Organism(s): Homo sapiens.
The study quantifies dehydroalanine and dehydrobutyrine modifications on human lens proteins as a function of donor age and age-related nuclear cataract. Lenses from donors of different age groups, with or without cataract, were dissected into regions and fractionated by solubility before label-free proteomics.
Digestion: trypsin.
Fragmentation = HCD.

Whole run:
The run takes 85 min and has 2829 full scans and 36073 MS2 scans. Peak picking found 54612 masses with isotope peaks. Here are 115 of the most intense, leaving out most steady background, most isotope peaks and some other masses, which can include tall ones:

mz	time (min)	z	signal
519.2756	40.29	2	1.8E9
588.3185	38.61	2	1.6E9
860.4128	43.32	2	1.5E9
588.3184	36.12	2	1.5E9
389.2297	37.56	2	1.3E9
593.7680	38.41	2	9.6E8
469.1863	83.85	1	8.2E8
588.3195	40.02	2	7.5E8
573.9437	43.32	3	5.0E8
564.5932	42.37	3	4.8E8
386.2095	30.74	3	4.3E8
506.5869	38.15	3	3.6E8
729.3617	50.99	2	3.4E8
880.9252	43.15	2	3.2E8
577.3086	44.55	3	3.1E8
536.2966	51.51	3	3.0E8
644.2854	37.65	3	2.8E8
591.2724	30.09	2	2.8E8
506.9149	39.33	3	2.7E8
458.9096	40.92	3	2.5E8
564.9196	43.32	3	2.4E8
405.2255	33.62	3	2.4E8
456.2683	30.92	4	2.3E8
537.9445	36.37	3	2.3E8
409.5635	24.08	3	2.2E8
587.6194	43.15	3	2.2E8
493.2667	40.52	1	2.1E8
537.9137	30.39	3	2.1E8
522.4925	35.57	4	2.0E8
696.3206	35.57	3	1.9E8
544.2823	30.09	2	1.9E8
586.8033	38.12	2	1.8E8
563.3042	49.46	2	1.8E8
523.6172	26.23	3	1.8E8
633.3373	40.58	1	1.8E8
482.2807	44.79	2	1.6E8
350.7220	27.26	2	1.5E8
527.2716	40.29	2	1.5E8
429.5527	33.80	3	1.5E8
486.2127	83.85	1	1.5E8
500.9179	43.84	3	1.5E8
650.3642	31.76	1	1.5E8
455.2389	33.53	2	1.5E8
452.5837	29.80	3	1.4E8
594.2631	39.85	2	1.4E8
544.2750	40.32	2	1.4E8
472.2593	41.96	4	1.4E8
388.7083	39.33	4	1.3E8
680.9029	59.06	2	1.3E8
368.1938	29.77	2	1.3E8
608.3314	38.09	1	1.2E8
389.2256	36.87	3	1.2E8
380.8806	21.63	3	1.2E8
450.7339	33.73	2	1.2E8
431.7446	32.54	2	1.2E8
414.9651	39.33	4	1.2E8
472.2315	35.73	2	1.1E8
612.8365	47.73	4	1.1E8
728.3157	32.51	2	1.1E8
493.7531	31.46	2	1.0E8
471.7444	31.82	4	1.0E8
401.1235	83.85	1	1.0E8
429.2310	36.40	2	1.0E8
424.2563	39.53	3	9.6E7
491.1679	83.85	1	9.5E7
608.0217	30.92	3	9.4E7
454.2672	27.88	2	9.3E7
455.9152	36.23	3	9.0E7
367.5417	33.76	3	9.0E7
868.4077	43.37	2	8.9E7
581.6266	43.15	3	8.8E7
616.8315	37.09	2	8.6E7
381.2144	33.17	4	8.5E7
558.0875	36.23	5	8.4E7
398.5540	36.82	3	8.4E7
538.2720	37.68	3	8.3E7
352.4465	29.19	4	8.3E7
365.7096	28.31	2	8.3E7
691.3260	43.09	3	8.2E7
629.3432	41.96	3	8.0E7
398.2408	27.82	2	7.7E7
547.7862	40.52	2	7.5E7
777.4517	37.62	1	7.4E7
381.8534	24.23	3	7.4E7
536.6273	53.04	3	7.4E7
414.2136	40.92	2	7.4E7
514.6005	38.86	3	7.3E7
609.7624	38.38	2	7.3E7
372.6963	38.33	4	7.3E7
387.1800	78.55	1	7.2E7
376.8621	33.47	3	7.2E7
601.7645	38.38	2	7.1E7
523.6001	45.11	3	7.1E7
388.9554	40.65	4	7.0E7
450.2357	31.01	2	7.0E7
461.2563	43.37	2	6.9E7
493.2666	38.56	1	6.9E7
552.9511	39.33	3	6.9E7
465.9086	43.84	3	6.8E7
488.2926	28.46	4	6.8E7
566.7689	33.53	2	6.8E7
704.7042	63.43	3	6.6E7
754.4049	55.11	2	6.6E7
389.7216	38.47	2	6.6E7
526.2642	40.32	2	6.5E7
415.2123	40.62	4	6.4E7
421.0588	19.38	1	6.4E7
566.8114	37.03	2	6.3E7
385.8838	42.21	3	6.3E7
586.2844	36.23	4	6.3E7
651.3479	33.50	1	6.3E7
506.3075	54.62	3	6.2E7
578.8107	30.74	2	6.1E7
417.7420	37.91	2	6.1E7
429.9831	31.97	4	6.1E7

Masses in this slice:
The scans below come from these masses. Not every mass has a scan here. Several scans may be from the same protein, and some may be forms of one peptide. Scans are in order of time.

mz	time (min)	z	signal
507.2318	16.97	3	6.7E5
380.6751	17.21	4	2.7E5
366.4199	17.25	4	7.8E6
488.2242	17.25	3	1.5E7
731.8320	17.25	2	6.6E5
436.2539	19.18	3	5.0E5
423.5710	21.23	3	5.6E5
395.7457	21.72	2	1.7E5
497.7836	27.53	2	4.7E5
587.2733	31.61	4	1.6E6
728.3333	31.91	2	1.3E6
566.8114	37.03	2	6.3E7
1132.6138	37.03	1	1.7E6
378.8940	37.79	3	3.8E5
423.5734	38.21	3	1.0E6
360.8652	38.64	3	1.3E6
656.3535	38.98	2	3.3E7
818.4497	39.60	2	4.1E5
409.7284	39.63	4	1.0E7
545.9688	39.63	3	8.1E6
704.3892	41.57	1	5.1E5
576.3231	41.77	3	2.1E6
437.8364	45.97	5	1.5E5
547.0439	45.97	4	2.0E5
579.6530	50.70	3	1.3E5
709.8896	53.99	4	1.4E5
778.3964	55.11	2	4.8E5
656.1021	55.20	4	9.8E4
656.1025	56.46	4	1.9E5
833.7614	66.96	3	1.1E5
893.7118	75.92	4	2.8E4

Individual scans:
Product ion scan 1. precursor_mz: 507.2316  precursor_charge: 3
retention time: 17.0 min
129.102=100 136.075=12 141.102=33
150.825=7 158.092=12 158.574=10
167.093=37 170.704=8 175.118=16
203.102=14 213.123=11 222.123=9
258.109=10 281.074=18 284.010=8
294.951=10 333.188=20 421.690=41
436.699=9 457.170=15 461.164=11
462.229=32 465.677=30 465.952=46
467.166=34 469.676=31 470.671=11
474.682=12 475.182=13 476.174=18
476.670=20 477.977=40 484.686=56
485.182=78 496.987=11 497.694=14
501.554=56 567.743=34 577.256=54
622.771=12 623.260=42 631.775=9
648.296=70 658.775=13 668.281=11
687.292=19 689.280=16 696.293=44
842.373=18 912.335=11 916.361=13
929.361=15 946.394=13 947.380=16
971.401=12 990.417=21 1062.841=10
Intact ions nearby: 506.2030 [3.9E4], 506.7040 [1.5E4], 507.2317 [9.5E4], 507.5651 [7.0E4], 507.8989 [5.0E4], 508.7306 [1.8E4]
Sequence: KEQYEH(cam)ADEASR (highly likely)
Source protein: Filensin (BFSP1, Q12934)
Interpreted peaks: 648.296 y6; 501.554 precursor-NH3+++; 577.256 y5; 696.293 y11++; 623.260 y10-NH3++; 421.690 y7++; 567.743 y9++; 462.229 y4; 333.188 y3; 687.292 y11-H2O++; 842.373 y7; 175.118 y1; 158.092 y1-NH3; 622.771 y10-H2O++; 136.075 immonium Y; 436.699 b6++; 631.775 y10++

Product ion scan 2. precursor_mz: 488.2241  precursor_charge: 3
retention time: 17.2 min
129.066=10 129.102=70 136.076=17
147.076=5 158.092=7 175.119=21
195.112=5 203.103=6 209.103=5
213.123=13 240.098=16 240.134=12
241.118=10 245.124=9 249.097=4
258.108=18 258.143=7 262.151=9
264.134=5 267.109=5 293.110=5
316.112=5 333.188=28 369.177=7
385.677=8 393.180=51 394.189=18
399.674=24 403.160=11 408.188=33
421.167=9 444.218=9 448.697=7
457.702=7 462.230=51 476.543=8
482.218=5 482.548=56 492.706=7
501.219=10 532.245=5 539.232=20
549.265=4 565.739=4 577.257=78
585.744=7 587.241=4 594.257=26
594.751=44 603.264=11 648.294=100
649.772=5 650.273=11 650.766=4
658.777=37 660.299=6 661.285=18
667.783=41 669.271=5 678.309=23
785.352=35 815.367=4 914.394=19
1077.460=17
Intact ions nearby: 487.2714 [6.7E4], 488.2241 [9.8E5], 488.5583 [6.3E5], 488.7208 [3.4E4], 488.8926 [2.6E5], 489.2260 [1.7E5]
Against scan 1, this peptide measures about 57.02 Da lighter. The peaks in common include scan 1's y1, y3, y4, y5 and y6. Shifted by that mass, divided by the ion's charge: scan 1's b6++ to 408.188, y7 to 785.352, y7++ to 393.180, y9++ to 539.232, y10++ to 603.264.
Sequence: KEQYEHADEASR (almost certain)
Source protein: Filensin (BFSP1, Q12934)
Interpreted peaks: 648.294 y6; 577.257 y5; 482.548 precursor-NH3+++; 462.230 y4; 393.180 y7++; 594.751 y10-NH3++; 667.783 y11++; 658.777 y11-H2O++; 785.352 y7; 408.188 b6++; 333.188 y3; 594.257 y10-H2O++; 399.674 b6-NH3++; 678.309 b5; 175.119 y1; 539.232 y9++; 914.394 y8; 661.285 b5-NH3; 258.108 internal EQ; 136.076 immonium Y; 1077.460 y9; 240.098 internal EQ-H2O; 240.134 b2-H2O; 603.264 y10++; 501.219 b8++; 241.118 b2-NH3; 262.151 y2; 444.218 y4-H2O; 245.124 y2-NH3; 448.697 y8-H2O++; 158.092 y1-NH3; 369.177 b3-NH3; 457.702 y8++; 492.706 b8-NH3++; 258.143 b2; 660.299 b5-H2O; 267.109 internal EH; 293.110 internal YE; 532.245 b4-NH3; 482.218 precursor-H2O+++; 209.103 internal HA; 316.112 internal ADE; 565.739 b9++; 815.367 b6; 549.265 b4; 249.097 internal EH-H2O

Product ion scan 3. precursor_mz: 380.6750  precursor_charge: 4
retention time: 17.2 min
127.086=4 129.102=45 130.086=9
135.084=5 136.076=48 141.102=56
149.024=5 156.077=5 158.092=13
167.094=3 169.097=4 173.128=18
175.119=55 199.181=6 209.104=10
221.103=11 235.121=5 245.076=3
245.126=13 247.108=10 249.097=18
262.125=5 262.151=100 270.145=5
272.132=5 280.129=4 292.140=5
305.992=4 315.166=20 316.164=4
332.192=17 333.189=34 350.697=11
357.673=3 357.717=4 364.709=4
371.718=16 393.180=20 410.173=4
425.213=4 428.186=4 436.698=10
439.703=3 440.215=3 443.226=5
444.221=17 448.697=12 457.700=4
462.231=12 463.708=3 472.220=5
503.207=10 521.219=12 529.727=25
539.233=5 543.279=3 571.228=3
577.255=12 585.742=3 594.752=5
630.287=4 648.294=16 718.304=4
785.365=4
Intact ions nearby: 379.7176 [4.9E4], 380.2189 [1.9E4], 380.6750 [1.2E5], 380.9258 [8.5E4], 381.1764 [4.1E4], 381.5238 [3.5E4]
Sequence: (cam)-KEQYEHADEASR (about even); or KE(cam)QYEHADEASR (less likely); or K(cam)EQYEHADEASR (less likely)
Positional isomers that this scan does not fully resolve.
Source protein: Filensin (BFSP1, Q12934), if the peptide is right
Interpreted peaks (best match): 262.151 y2; 175.119 y1; 136.076 immonium Y; 333.189 y3; 529.727 b8++; 393.180 y7++; 315.166 b2; 444.221 y4-H2O; 648.294 y6; 245.126 y2-NH3; 158.092 y1-NH3; 462.231 y4; 521.219 b8-NH3++; 448.697 y8-H2O++; 577.255 y5; 436.698 b6++; 209.104 internal HA; 539.233 y9++; 443.226 b3; 472.220 b7++; 594.752 y10-NH3++; 630.287 y6-H2O; 425.213 b3-H2O; 718.304 b5-NH3; 316.164 y3-NH3; 428.186 b6-NH3++; 457.700 y8++; 280.129 y5-H2O++; 245.076 internal DE; 463.708 b7-NH3++; 585.742 b9-NH3++

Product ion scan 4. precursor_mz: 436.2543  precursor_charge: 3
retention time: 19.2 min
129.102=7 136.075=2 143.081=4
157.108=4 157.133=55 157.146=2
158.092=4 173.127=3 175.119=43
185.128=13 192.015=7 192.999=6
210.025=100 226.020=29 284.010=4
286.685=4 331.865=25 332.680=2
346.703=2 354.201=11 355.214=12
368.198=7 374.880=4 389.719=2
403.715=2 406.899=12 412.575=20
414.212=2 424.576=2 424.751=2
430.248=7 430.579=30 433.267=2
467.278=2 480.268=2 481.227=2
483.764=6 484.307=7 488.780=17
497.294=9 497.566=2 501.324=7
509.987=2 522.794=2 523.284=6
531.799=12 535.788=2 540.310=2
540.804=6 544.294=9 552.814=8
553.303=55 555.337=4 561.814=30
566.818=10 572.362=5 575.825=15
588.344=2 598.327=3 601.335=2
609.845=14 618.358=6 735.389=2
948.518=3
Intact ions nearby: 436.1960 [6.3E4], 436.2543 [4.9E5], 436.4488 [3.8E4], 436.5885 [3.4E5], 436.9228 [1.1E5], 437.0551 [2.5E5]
Sequence: ALEQRHAGLRR (almost certain)
Source protein: Filensin (BFSP1, Q12934)
Interpreted peaks: 553.303 y9-NH3++; 157.133 a2; 175.119 y1; 430.579 precursor-NH3+++; 561.814 y9++; 331.865 y8+++; 412.575 y10+++; 488.780 y8-NH3++; 609.845 y10-NH3++; 185.128 b2; 355.214 y6++; 566.818 b10++; 497.294 y8++; 552.814 y9-H2O++; 430.248 precursor-H2O+++; 501.324 y4; 368.198 b6++; 618.358 y10++; 572.362 y5; 374.880 y9+++; 158.092 y1-NH3; 286.685 y5++; 157.108 y1-H2O; 555.337 y5-NH3; 598.327 b5; 414.212 internal EQR; 433.267 y7++; 403.715 b7++; 346.703 y6-NH3++; 735.389 b6; 424.751 y7-NH3++

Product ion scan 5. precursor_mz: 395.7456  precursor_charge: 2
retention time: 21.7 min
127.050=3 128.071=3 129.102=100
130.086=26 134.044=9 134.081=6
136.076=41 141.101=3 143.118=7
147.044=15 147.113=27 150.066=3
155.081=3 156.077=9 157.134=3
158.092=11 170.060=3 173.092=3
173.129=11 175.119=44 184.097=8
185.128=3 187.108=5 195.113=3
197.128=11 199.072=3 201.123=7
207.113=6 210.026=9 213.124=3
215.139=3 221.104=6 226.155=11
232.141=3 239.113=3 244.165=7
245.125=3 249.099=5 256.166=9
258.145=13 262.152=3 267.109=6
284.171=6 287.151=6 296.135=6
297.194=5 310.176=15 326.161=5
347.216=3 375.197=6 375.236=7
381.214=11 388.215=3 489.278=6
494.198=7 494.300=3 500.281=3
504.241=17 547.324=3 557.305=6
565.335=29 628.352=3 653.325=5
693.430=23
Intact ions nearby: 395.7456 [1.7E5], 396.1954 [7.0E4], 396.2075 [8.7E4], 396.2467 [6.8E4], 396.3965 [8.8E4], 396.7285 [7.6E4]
Sequence: PKALAYK (almost certain)
Source protein: Filensin (BFSP1, Q12934)
Interpreted peaks: 129.102 y1-H2O; 136.076 immonium Y; 565.335 y5; 147.113 y1; 130.086 y1-NH3; 693.430 y6; 310.176 y2; 197.128 b4-NH3++; 226.155 b2; 381.214 y3; 256.166 internal ALA; 297.194 b3; 494.300 y4; 347.216 y6++

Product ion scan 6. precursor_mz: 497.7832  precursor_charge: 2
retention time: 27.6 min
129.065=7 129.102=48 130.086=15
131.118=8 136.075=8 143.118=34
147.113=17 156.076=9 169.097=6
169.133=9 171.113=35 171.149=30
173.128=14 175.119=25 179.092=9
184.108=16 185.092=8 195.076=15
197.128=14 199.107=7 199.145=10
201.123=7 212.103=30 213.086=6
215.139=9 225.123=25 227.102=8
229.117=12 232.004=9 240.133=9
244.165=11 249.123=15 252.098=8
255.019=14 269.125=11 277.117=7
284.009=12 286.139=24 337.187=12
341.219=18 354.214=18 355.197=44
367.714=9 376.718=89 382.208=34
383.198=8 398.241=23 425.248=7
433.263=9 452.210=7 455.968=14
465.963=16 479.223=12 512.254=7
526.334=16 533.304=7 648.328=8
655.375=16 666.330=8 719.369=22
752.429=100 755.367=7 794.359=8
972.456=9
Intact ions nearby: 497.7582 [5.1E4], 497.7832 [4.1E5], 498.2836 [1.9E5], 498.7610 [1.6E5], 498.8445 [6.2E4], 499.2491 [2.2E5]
Sequence: (ac)-SLPEKGPPK (highly likely)
Source protein: Filensin (BFSP1, Q12934)
Interpreted peaks: 752.429 y7; 376.718 y7++; 129.102 y1-H2O; 355.197 internal PEK; 225.123 b2-H2O; 398.241 y4; 341.219 y3; 147.113 y1; 526.334 y5; 655.375 y6; 130.086 y1-NH3; 337.187 internal PEK-H2O; 244.165 y2; 215.139 a2; 433.263 y8++; 367.714 y7-H2O++

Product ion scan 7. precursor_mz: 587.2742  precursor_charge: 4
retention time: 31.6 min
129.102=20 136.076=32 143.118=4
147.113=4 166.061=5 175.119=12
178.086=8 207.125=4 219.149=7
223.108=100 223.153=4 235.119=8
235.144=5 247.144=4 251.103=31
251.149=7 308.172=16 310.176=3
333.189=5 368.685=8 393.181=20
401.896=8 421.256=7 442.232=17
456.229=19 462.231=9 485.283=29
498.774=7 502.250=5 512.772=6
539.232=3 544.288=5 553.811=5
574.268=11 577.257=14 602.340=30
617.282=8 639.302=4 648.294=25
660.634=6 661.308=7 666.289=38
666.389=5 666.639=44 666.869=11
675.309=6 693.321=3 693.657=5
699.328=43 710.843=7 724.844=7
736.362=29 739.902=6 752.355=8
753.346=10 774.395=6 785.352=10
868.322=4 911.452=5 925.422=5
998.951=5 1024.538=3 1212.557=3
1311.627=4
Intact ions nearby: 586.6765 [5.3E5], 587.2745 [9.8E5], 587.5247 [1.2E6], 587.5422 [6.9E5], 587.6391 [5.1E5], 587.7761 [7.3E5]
Against scan 1, the neutral mass is about 826.39 Da heavier. Shared peaks include that scan's y1, y3, y4, y5 and y6.
Sequence: SYVFQ(deam)TRKEQ(deam)YEHADEASR (highly likely)
Source protein: Filensin (BFSP1, Q12934)
Interpreted peaks: 223.108 a2; 699.328 y17+++; 136.076 immonium Y; 251.103 b2; 648.294 y6; 393.181 y7++; 577.257 y5; 175.119 y1; 574.268 y14+++; 785.352 y7; 462.231 y4; 617.282 y15+++; 219.149 internal VF-CO; 925.422 y15++; 333.189 y3; 998.951 y16++; 247.144 internal VF; 539.232 y9++

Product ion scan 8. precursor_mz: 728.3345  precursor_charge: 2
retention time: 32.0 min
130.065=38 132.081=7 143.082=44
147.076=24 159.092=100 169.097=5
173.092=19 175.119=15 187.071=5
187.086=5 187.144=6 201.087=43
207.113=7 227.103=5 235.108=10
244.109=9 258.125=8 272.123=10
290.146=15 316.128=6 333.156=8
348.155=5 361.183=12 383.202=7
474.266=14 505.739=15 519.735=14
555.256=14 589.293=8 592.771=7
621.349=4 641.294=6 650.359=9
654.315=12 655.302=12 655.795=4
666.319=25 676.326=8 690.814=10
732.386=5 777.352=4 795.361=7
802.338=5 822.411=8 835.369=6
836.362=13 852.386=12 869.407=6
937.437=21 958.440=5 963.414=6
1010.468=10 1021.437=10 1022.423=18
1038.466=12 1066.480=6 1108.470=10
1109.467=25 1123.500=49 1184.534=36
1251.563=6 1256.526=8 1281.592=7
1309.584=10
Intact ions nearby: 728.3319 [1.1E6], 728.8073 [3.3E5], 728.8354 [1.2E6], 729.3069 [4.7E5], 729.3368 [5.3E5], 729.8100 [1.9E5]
Sequence: AAEPERPADEGWAG (almost certain)
Source protein: Filensin (BFSP1, Q12934)
Interpreted peaks: 159.092 immonium W; 1123.500 b11; 143.082 b2; 201.087 internal AE; 1184.534 y11; 666.319 internal PERPAD; 147.076 y2; 937.437 b9; 173.092 internal AE-CO; 654.315 b6; 1309.584 b12; 690.814 b13++; 272.123 b3; 244.109 internal GW; 258.125 internal WA; 822.411 b8; 333.156 y3; 383.202 internal PER; 1281.592 a12; 592.771 y11++; 1066.480 b10; 187.071 internal AD; 169.097 internal PA; 958.440 y9; 802.338 y8; 227.103 internal EP

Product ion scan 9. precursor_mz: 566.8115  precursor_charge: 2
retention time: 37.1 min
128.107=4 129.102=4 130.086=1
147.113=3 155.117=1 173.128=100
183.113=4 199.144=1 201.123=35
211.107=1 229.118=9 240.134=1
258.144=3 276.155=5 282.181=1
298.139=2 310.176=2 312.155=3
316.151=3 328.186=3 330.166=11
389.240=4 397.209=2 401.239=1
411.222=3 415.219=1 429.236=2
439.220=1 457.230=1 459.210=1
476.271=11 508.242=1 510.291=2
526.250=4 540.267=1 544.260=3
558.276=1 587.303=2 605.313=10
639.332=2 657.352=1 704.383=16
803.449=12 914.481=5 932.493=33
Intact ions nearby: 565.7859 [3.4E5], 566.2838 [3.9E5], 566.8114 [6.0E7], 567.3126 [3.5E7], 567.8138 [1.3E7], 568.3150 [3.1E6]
Sequence: TVEVVESIEK (almost certain)
Source protein: Filensin (BFSP1, Q12934)
Interpreted peaks: 173.128 a2; 201.123 b2; 932.493 y8; 704.383 y6; 803.449 y7; 476.271 y4; 330.166 b3; 605.313 y5; 229.118 internal VE; 276.155 y2; 914.481 y8-H2O; 183.113 b2-H2O; 129.102 y1-H2O; 389.240 y3; 147.113 y1; 258.144 y2-H2O; 328.186 internal VEV; 316.151 internal VES; 312.155 b3-H2O; 411.222 b4-H2O; 429.236 b4; 310.176 internal VEV-H2O; 587.303 y5-H2O; 639.332 b6-H2O; 510.291 b5-H2O; 298.139 internal VES-H2O; 457.230 internal EVVE; 211.107 internal VE-H2O; 459.210 internal ESIE; 199.144 internal VV; 415.219 internal VVES; 130.086 y1-NH3; 401.239 a4

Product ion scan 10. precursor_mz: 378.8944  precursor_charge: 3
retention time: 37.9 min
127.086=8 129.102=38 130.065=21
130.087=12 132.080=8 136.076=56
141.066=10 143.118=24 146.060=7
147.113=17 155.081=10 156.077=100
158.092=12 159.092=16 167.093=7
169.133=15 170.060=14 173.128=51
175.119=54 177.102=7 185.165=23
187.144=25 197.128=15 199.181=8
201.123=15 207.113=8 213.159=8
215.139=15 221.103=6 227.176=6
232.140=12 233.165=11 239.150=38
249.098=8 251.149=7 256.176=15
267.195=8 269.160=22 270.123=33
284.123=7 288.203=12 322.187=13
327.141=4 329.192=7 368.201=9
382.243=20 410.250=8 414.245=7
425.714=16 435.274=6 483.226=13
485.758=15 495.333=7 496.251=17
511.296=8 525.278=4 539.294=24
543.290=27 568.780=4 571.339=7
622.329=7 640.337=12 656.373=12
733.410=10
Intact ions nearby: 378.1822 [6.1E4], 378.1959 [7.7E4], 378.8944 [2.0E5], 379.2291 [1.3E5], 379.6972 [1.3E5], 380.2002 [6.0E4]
Sequence: VRPGETLLIH (almost certain)
Source protein: Fatty acid synthase (FASN, P49327)
Interpreted peaks: 156.077 y1; 239.150 b2-NH3; 539.294 b5; 269.160 y2; 382.243 y3; 256.176 b2; 640.337 b6; 410.250 b4; 511.296 a5; 284.123 internal PGE; 622.329 b6-H2O; 251.149 y2-H2O; 495.333 y4

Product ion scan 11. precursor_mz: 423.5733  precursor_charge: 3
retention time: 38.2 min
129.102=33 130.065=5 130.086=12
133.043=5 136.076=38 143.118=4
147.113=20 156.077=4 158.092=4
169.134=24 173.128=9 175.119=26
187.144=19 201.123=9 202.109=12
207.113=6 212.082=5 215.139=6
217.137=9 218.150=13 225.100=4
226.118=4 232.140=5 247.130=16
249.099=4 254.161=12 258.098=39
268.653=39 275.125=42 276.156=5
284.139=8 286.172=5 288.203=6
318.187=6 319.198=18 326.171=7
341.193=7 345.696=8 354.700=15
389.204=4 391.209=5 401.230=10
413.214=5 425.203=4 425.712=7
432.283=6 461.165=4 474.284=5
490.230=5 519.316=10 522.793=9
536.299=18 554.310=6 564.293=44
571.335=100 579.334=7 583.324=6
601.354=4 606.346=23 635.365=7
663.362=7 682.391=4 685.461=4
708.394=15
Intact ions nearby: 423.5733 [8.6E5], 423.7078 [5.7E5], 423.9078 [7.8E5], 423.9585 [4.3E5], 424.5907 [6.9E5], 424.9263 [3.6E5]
Sequence: PRFYVSSITAK (almost certain)
Source protein: Filensin (BFSP1, Q12934)
Interpreted peaks: 564.293 b4; 136.076 immonium Y; 129.102 y1-H2O; 606.346 y6; 147.113 y1; 319.198 y3; 536.299 a4; 218.150 y2; 254.161 b2; 130.086 y1-NH3; 401.230 b3; 519.316 y5; 201.123 y2-NH3; 663.362 b5; 635.365 a5; 432.283 y4; 389.204 internal SSIT

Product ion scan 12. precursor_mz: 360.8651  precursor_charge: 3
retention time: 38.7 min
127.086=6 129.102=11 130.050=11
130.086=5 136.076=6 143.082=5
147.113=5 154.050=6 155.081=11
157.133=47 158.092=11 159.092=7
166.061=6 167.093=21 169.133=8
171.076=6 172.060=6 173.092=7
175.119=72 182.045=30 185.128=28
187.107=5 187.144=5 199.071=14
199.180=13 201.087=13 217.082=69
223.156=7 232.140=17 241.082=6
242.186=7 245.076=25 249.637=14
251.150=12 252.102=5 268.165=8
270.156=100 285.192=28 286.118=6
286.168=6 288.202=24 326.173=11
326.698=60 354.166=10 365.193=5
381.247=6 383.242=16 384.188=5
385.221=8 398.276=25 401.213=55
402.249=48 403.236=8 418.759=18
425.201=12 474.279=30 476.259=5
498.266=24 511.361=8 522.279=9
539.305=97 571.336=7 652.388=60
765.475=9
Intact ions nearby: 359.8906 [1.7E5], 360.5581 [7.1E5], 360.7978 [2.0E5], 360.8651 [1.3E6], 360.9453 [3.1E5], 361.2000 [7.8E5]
Sequence: DEALLHNLR (almost certain)
Source protein: Filensin (BFSP1, Q12934)
Interpreted peaks: 270.156 y4++; 539.305 y4; 175.119 y1; 217.082 a2; 652.388 y5; 326.698 y5++; 402.249 y3; 157.133 internal AL-CO; 474.279 y8-H2O++; 185.128 internal AL; 245.076 b2; 288.202 y2; 418.759 y7++; 383.242 y6++; 201.087 internal EA; 251.150 internal LH; 158.092 y1-NH3; 522.279 y4-NH3; 765.475 y6; 385.221 y3-NH3; 173.092 internal EA-CO; 223.156 internal LH-CO; 365.193 internal LHN

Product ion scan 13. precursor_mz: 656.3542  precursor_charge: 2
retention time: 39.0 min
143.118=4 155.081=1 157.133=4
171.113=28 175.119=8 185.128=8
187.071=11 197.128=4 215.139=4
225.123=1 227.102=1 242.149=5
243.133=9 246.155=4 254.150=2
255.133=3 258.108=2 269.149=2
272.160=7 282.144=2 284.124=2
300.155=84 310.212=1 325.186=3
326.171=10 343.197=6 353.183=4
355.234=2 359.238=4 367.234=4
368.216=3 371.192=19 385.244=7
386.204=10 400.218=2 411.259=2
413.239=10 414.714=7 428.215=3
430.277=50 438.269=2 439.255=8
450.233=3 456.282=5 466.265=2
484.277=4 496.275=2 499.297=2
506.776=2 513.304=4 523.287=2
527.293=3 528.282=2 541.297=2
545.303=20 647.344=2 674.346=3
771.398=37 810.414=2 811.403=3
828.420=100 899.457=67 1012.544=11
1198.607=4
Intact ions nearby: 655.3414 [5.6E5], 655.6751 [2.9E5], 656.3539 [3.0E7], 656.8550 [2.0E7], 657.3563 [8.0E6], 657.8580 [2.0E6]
Sequence: LGELAGPEDALAR (almost certain)
Source protein: Filensin (BFSP1, Q12934)
Interpreted peaks: 828.420 y8; 300.155 b3; 899.457 y9; 430.277 y4; 771.398 y7; 171.113 b2; 545.303 y5; 371.192 internal GELA; 1012.544 y10; 187.071 internal GE; 413.239 b4; 386.204 y7++; 243.133 internal EL; 175.119 y1; 185.128 internal LA; 272.160 a3; 385.244 a4; 414.714 y8++; 456.282 a5; 242.149 internal LAG; 215.139 internal EL-CO; 1198.607 y12; 484.277 b5; 246.155 y2; 157.133 internal LA-CO; 359.238 y3; 143.118 a2; 513.304 a6; 674.346 y6; 450.233 y9++; 527.293 y5-H2O; 506.776 y10++; 466.265 b5-H2O; 282.144 b3-H2O; 810.414 y8-H2O; 647.344 precursor-H2O++; 523.287 b6-H2O; 284.124 internal GPE; 528.282 y5-NH3; 541.297 b6; 225.123 internal EL-H2O; 227.102 internal PE; 155.081 internal GP

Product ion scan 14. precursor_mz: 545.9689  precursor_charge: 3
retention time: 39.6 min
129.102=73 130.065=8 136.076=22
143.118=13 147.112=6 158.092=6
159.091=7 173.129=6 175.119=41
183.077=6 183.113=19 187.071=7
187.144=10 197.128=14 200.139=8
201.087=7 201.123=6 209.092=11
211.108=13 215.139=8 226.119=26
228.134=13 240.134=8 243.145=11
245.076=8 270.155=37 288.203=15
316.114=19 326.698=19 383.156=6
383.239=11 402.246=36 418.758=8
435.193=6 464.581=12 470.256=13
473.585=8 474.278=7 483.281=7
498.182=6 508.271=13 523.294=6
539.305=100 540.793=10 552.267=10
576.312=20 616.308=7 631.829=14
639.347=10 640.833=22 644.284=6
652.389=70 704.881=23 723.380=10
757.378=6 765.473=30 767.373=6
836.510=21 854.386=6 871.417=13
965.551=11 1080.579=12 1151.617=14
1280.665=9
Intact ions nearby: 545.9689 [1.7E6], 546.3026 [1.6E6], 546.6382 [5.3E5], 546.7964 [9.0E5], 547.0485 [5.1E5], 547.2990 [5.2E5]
Relative to scan 12, this peptide measures about 555.31 Da heavier. Shared peaks include that scan's y3, y4, y4++, y5, y5++, y6, y6++ and y7++.
Sequence: LNKEADEALLHNLR (almost certain)
Source protein: Filensin (BFSP1, Q12934)
Interpreted peaks: 539.305 y4; 652.389 y5; 175.119 y1; 270.155 y4++; 402.246 y3; 765.473 y6; 704.881 y12++; 640.833 y11++; 836.510 y7; 576.312 y10++; 316.114 internal EAD; 326.698 y5++; 288.203 y2; 1151.617 y10; 631.829 y11-H2O++; 871.417 b8; 228.134 b2; 508.271 y13+++; 470.256 y12+++; 211.108 b2-NH3; 1080.579 y9; 383.239 y6++; 965.551 y8; 243.145 internal NK; 540.793 y9++; 1280.665 y11; 418.758 y7++; 245.076 internal DE; 200.139 a2; 483.281 y8++; 474.278 y8-H2O++; 201.087 internal EA; 187.071 internal AD; 158.092 y1-NH3; 183.077 internal EA-H2O; 854.386 b8-NH3

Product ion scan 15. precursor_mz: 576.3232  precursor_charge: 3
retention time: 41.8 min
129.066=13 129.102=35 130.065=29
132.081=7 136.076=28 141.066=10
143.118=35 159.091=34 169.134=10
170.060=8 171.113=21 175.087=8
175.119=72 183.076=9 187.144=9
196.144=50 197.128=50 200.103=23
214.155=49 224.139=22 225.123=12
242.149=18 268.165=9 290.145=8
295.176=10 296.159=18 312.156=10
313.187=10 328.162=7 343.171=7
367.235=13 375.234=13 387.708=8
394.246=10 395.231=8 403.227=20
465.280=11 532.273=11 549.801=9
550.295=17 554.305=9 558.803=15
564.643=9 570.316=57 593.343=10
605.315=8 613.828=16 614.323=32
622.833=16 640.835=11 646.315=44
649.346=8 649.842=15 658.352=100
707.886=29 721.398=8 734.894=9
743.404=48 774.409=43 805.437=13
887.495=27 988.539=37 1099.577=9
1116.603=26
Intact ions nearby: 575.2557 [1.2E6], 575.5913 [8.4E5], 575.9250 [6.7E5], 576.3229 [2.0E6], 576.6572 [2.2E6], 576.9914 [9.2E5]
Sequence: QLAVAQQTLKNELDR (almost certain)
Source protein: Filensin (BFSP1, Q12934)
Interpreted peaks: 658.352 y11++; 175.119 y1; 570.316 precursor-H2O+++; 214.155 a2; 743.404 y13++; 646.315 y5; 774.409 y6; 988.539 y8; 143.118 internal AV-CO; 614.323 y10-NH3++; 707.886 y12++; 887.495 y7; 1116.603 y9; 200.103 internal AQ; 224.139 b2-H2O; 171.113 internal AV; 403.227 y3; 296.159 b3-NH3; 242.149 b2; 550.295 y9-NH3++; 622.833 y10++; 613.828 y10-H2O++; 558.803 y9++; 649.842 y11-NH3++; 225.123 b2-NH3; 465.280 b5-H2O; 532.273 y4; 295.176 b3-H2O; 313.187 b3; 394.246 b4-H2O; 593.343 b6-H2O; 1099.577 y9-NH3; 549.801 y9-H2O++; 734.894 y13-NH3++; 395.231 b4-NH3; 649.346 y11-H2O++; 721.398 b7-H2O; 290.145 y2; 387.708 y6++; 328.162 internal AQQ

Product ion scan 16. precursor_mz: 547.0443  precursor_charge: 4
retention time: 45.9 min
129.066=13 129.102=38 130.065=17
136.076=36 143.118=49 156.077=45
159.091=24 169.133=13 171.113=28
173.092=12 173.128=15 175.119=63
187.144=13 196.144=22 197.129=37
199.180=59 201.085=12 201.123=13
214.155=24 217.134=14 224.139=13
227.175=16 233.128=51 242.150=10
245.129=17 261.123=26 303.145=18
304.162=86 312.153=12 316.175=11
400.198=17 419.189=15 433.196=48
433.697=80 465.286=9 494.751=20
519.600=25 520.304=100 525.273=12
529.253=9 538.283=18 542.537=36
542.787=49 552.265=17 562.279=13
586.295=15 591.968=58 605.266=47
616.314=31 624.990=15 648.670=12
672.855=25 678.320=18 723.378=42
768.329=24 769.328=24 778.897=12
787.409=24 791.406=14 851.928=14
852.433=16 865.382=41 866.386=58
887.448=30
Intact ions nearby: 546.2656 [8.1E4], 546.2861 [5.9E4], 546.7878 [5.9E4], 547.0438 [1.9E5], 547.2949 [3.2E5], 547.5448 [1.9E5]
Compared with scan 15, the neutral mass is about 458.20 Da heavier. The peaks in common include that scan's b2 and y1. Shifted by that mass, divided by the ion's charge: that scan's y10++ to 851.928 (y13++ here), y11++ to 887.448 (y14++ here).
Sequence: QLAVAQ(deam)QTLKN(deam)ELDRYHR (highly likely); or QLAVAQQTLKN(deam)ELDRYHR picked at isotope +1 (less likely); or QLAVAQQ(deam)TLKN(deam)ELDRYHR (less likely)
Source protein: Filensin (BFSP1, Q12934)
Interpreted peaks (best match): 175.119 y1; 591.968 y14+++; 542.787 precursor-NH3++++; 723.378 y11++; 136.076 immonium Y; 542.537 precursor-H2O++++; 616.314 y9++; 887.448 y14++; 672.855 y10++; 787.409 y12++; 214.155 a2; 494.751 y7++; 552.265 y8++; 852.433 y13++ iso1; 624.990 y15+++; 851.928 y13++; 224.139 b2-H2O; 778.897 y12-NH3++; 648.670 y16+++; 525.273 y12+++; 316.175 y4++; 242.150 b2; 465.286 b5-H2O

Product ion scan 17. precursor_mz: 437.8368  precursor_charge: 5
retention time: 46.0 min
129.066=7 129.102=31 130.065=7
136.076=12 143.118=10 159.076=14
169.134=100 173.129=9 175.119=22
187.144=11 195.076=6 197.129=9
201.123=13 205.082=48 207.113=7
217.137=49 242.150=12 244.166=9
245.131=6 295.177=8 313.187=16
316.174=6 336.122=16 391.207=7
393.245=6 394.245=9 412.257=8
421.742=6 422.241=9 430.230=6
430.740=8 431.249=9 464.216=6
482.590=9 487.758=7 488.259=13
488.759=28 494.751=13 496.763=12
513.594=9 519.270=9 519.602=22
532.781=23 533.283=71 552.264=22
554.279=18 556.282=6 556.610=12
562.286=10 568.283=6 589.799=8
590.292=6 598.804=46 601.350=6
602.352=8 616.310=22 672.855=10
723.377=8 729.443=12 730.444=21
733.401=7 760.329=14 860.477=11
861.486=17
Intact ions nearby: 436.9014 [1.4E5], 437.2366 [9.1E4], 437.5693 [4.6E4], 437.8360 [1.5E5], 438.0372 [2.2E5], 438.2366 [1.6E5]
Sequence: QLAVAQQTLKN(deam)ELDRYHR picked at isotope +1 (about even); or QLAVAQ(deam)QTLKN(deam)ELDRYHR (less likely); or QLAVAQQ(deam)TLKN(deam)ELDRYHR (less likely)
Source protein: Filensin (BFSP1, Q12934)
Interpreted peaks (best match): 616.310 y9++; 175.119 y1; 552.264 y8++; 313.187 b3; 494.751 y7++; 242.150 b2; 136.076 immonium Y; 672.855 y10++; 482.590 y11+++; 394.245 b4-H2O; 723.377 y11++; 412.257 b4; 295.177 b3-H2O; 430.230 y6++; 316.174 y4++

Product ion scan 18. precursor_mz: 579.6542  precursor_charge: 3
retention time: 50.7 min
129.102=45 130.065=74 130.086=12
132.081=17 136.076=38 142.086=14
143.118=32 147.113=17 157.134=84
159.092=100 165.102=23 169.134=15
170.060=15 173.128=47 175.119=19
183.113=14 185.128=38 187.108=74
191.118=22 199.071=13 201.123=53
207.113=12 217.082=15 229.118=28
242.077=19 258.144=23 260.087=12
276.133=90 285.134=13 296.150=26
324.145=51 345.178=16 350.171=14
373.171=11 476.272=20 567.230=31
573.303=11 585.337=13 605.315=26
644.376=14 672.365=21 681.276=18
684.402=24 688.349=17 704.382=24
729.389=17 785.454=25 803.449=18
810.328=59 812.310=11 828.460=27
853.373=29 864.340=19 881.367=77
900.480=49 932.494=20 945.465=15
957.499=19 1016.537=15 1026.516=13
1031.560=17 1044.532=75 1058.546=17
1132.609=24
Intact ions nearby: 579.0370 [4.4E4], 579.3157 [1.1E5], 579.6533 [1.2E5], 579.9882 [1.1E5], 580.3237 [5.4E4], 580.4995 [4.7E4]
Against scan 9, this peptide measures about 604.33 Da heavier. Shared peaks include scan 9's y1, y4, y5, y6, y7 and y8.
Sequence: ALAYK(cm)TVEVVESIEK (more likely than not)
Source protein: Filensin (BFSP1, Q12934), if the peptide is right
Interpreted peaks: 157.134 a2; 129.102 y1-H2O; 136.076 immonium Y; 185.128 b2; 605.315 y5; 704.382 y6; 258.144 y2-H2O; 476.272 y4; 932.494 y8; 803.449 y7; 147.113 y1; 1031.560 y9; 345.178 b6-NH3++; 1016.537 b9-NH3; 130.086 y1-NH3

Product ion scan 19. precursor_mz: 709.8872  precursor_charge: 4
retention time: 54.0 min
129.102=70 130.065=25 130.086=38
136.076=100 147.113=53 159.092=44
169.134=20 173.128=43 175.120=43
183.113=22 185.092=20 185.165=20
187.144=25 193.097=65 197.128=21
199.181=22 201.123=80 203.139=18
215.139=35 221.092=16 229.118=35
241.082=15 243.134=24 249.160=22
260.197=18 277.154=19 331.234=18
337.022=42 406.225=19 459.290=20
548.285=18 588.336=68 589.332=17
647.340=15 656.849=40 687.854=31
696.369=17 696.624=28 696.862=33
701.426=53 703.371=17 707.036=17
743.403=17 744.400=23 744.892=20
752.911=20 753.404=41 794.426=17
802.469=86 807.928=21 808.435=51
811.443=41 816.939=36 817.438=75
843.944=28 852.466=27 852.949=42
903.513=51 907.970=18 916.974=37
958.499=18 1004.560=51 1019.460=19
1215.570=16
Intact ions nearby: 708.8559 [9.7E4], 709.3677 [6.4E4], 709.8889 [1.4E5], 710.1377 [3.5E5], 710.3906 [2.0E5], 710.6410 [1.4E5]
Sequence: EVLSHLQAQ(deam)RVELQ(deam)AQTTTLEQAIK (less likely); or EVLSHLQAQ(deam)RVELQAQTTTLEQAIK picked at isotope +1 (less likely); or EVLSHLQ(deam)AQRVELQ(deam)AQTTTLEQAIK (less likely); or EVLSHLQ(deam)AQRVELQAQTTTLEQAIK picked at isotope +1 (less likely)
Source protein: Filensin (BFSP1, Q12934), if the peptide is right
Interpreted peaks (best match): 802.469 y7; 201.123 a2; 817.438 b14++; 129.102 y1-H2O; 588.336 y5; 701.426 y6; 147.113 y1; 903.513 y8; 1004.560 y9; 808.435 b14-H2O++; 852.949 b15++; 130.086 y1-NH3; 916.974 b16++; 215.139 internal TL; 229.118 b2; 687.854 b12-NH3++; 843.944 b15-H2O++; 187.144 internal TL-CO; 243.134 internal EL; 744.400 b13-NH3++; 197.128 internal TL-H2O; 752.911 b13++; 459.290 y4; 907.970 b16-H2O++; 548.285 b5-H2O; 331.234 y3; 958.499 b17-H2O++; 260.197 y2; 696.369 b12++

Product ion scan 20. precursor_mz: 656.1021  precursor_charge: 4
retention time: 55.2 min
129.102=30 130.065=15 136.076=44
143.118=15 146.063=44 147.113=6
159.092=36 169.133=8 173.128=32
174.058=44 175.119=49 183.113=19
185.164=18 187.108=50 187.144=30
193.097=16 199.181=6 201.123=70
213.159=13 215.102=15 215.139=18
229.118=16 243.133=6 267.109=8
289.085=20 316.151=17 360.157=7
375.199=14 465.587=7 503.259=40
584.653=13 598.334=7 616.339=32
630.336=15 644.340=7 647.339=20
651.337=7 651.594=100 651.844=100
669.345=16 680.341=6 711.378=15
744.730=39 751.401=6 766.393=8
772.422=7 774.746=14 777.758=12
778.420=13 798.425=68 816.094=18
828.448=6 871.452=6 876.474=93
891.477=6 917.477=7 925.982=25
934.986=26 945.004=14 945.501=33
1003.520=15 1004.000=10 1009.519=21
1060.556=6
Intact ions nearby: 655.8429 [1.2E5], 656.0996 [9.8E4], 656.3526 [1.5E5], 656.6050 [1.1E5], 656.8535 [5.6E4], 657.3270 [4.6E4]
Sequence: EVAALRSQ(deam)LEEGREVLSHLQAQ(deam)R (about even); or EVAALRSQLEEGREVLSHLQAQ(deam)R picked at isotope +1 (less likely)
The 1 Da shift has two readings: isotope or deamidation.
Source protein: Filensin (BFSP1, Q12934), if the peptide is right
Interpreted peaks (best match): 651.844 precursor-NH3++++; 651.594 precursor-H2O++++; 201.123 a2; 798.425 y21+++; 175.119 y1; 503.259 y4; 616.339 y5; 934.986 b17++; 925.982 b17-H2O++; 215.139 internal Q(deam)L-CO; 185.164 internal VL-CO; 669.345 b18+++; 229.118 b2; 1003.520 b18++; 375.199 y3; 774.746 y20+++; 213.159 internal VL; 465.587 y12+++; 891.477 b16++; 243.133 internal Q(deam)L; 1060.556 y18-H2O++

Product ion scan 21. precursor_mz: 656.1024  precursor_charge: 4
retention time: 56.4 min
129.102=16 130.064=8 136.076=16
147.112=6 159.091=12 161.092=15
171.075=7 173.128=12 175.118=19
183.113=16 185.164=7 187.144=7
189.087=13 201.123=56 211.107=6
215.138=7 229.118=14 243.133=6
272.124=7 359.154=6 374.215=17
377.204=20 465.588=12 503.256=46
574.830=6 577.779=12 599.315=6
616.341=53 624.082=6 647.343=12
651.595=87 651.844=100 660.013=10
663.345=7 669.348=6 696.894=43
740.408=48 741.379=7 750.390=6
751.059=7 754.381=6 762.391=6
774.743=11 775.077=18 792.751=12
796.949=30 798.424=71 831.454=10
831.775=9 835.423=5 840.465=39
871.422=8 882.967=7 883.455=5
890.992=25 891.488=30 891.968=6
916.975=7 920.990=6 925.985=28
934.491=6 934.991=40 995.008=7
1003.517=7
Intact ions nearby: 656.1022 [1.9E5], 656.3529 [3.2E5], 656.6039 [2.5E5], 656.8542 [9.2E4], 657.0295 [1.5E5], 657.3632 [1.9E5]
Sequence: EVAALRSQLEEGREVLSHLQ(deam)AQR picked at isotope +1 (about even); or EVAALRSQ(deam)LEEGREVLSHLQ(deam)AQR (less likely)
The 1 Da shift has two readings: isotope or deamidation.
Source protein: Filensin (BFSP1, Q12934)
Interpreted peaks (best match): 651.844 precursor-NH3++++ iso1; 651.595 precursor-NH3++++; 201.123 a2; 616.341 y5; 503.256 y4; 934.991 b17++ iso1; 891.488 b16++ iso1; 925.985 b17-NH3++; 890.992 b16++; 377.204 y6++; 175.118 y1; 374.215 y3; 229.118 b2; 465.588 y12+++; 599.315 y5-NH3; 762.391 y13++; 211.107 b2-H2O; 934.491 b17++; 883.455 y15++

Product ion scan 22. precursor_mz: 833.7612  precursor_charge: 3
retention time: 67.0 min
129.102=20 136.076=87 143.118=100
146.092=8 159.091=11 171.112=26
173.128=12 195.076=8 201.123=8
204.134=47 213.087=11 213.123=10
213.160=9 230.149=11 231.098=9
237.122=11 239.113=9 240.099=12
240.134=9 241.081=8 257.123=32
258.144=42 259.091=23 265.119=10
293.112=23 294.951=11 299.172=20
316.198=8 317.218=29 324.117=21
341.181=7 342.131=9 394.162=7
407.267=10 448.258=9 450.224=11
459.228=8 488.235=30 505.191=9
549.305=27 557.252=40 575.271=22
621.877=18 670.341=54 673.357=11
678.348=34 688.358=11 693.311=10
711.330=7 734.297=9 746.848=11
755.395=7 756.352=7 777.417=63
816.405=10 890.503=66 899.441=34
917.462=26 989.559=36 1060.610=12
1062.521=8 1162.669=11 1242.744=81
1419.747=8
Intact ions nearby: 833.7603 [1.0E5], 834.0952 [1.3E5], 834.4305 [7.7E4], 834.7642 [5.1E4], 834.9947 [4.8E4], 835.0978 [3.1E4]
Sequence: (cam)-ISTESIQTYEETAVIVETMIGK (highly likely)
Source protein: Filensin (BFSP1, Q12934)
Interpreted peaks: 143.118 a1; 136.076 immonium Y; 890.503 y8; 777.417 y7; 670.341 b6-H2O; 204.134 y2; 258.144 b2; 557.252 b5-H2O; 989.559 y9; 899.441 b8-H2O; 678.348 y6; 488.235 b4; 317.218 y3; 549.305 y5; 917.462 b8; 171.112 b1; 259.091 internal EE; 293.112 internal YE; 575.271 b5; 129.102 y1-H2O; 1060.610 y10; 173.128 internal SI-CO; 688.358 b6; 213.087 internal TE-H2O; 237.122 internal TY-CO; 230.149 a2; 816.405 b7; 265.119 internal TY; 231.098 internal TE; 448.258 y4; 213.160 internal VI; 240.134 b2-H2O; 1062.521 b9-H2O; 241.081 internal EE-H2O; 201.123 internal SI; 1419.747 y13; 341.181 b3-H2O; 394.162 internal TYE

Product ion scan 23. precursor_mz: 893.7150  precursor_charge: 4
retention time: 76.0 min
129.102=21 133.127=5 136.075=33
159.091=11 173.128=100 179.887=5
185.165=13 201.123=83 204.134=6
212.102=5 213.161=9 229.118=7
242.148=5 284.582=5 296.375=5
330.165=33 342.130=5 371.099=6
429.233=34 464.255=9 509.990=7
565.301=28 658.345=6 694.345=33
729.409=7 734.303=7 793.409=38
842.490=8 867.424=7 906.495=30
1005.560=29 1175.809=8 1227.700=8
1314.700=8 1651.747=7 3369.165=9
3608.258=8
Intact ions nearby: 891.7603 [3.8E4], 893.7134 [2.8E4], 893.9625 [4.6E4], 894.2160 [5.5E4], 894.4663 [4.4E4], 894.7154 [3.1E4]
Relative to scan 9, this peptide measures about 2439.22 Da heavier. Shared peaks include that scan's b2, b3 and b4.
Sequence: TVEVVESIEKISTESIQTYEETAVIVETM(ox)IGK (highly likely)
Source protein: Filensin (BFSP1, Q12934)
Interpreted peaks: 173.128 a2; 201.123 b2; 793.409 y7; 429.233 b4; 330.165 b3; 694.345 y6; 136.075 immonium Y; 906.495 y8; 1005.560 y9; 565.301 y5; 129.102 y1-H2O; 185.165 internal VI-CO; 464.255 y4; 213.161 internal VI; 1314.700 b12; 229.118 internal VE; 729.409 y7-CH4SO; 204.134 y2; 242.148 internal IQ

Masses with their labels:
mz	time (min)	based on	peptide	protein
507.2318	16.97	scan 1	KEQYEH(cam)ADEASR	BFSP1
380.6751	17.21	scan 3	(cam)-KEQYEHADEASR (only a guess)	BFSP1, if the peptide is right
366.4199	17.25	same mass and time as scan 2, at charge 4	KEQYEHADEASR	BFSP1
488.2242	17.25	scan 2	KEQYEHADEASR	BFSP1
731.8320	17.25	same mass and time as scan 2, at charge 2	KEQYEHADEASR	BFSP1
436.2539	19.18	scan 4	ALEQRHAGLRR	BFSP1
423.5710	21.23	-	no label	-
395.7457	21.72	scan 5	PKALAYK	BFSP1
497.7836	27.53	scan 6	(ac)-SLPEKGPPK	BFSP1
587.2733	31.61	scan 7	SYVFQ(deam)TRKEQ(deam)YEHADEASR	BFSP1
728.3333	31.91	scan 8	AAEPERPADEGWAG	BFSP1
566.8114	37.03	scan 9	TVEVVESIEK	BFSP1
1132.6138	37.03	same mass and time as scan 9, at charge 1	TVEVVESIEK	BFSP1
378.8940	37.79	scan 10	VRPGETLLIH	FASN
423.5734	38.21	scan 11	PRFYVSSITAK	BFSP1
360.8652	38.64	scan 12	DEALLHNLR	BFSP1
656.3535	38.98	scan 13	LGELAGPEDALAR	BFSP1
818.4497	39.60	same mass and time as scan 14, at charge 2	LNKEADEALLHNLR	BFSP1
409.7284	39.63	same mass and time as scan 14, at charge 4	LNKEADEALLHNLR	BFSP1
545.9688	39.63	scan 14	LNKEADEALLHNLR	BFSP1
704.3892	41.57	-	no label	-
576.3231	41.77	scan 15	QLAVAQQTLKNELDR	BFSP1
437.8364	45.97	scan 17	QLAVAQQTLKN(deam)ELDRYHR picked at isotope +1 (modification uncertain)	BFSP1
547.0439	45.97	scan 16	QLAVAQ(deam)QTLKN(deam)ELDRYHR (modification uncertain)	BFSP1
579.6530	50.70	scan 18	ALAYK(cm)TVEVVESIEK (uncertain)	BFSP1, if the peptide is right
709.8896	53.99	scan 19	EVLSHLQAQ(deam)RVELQ(deam)AQTTTLEQAIK (only a guess)	BFSP1, if the peptide is right
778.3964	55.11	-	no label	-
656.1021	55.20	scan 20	EVAALRSQ(deam)LEEGREVLSHLQAQ(deam)R (only a guess)	BFSP1, if the peptide is right
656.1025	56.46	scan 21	EVAALRSQLEEGREVLSHLQ(deam)AQR picked at isotope +1 (uncertain)	BFSP1
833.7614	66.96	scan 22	(cam)-ISTESIQTYEETAVIVETMIGK	BFSP1
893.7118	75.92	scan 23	TVEVVESIEKISTESIQTYEETAVIVETM(ox)IGK	BFSP1

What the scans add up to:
- Scans 1, 2, 4, 5, 6, 7, 8, 9, 11, 12, 13, 14, 15, 16, 17, 21, 22 and 23: 16 peptides of Filensin (BFSP1, Q12934). These scans cover residues 5-37, 60-70, 78-90, 144-157, 217-239, 294-311, 482-492 and 607-652 of its 665 residues. Scans 3, 18, 19 and 20 may belong here too.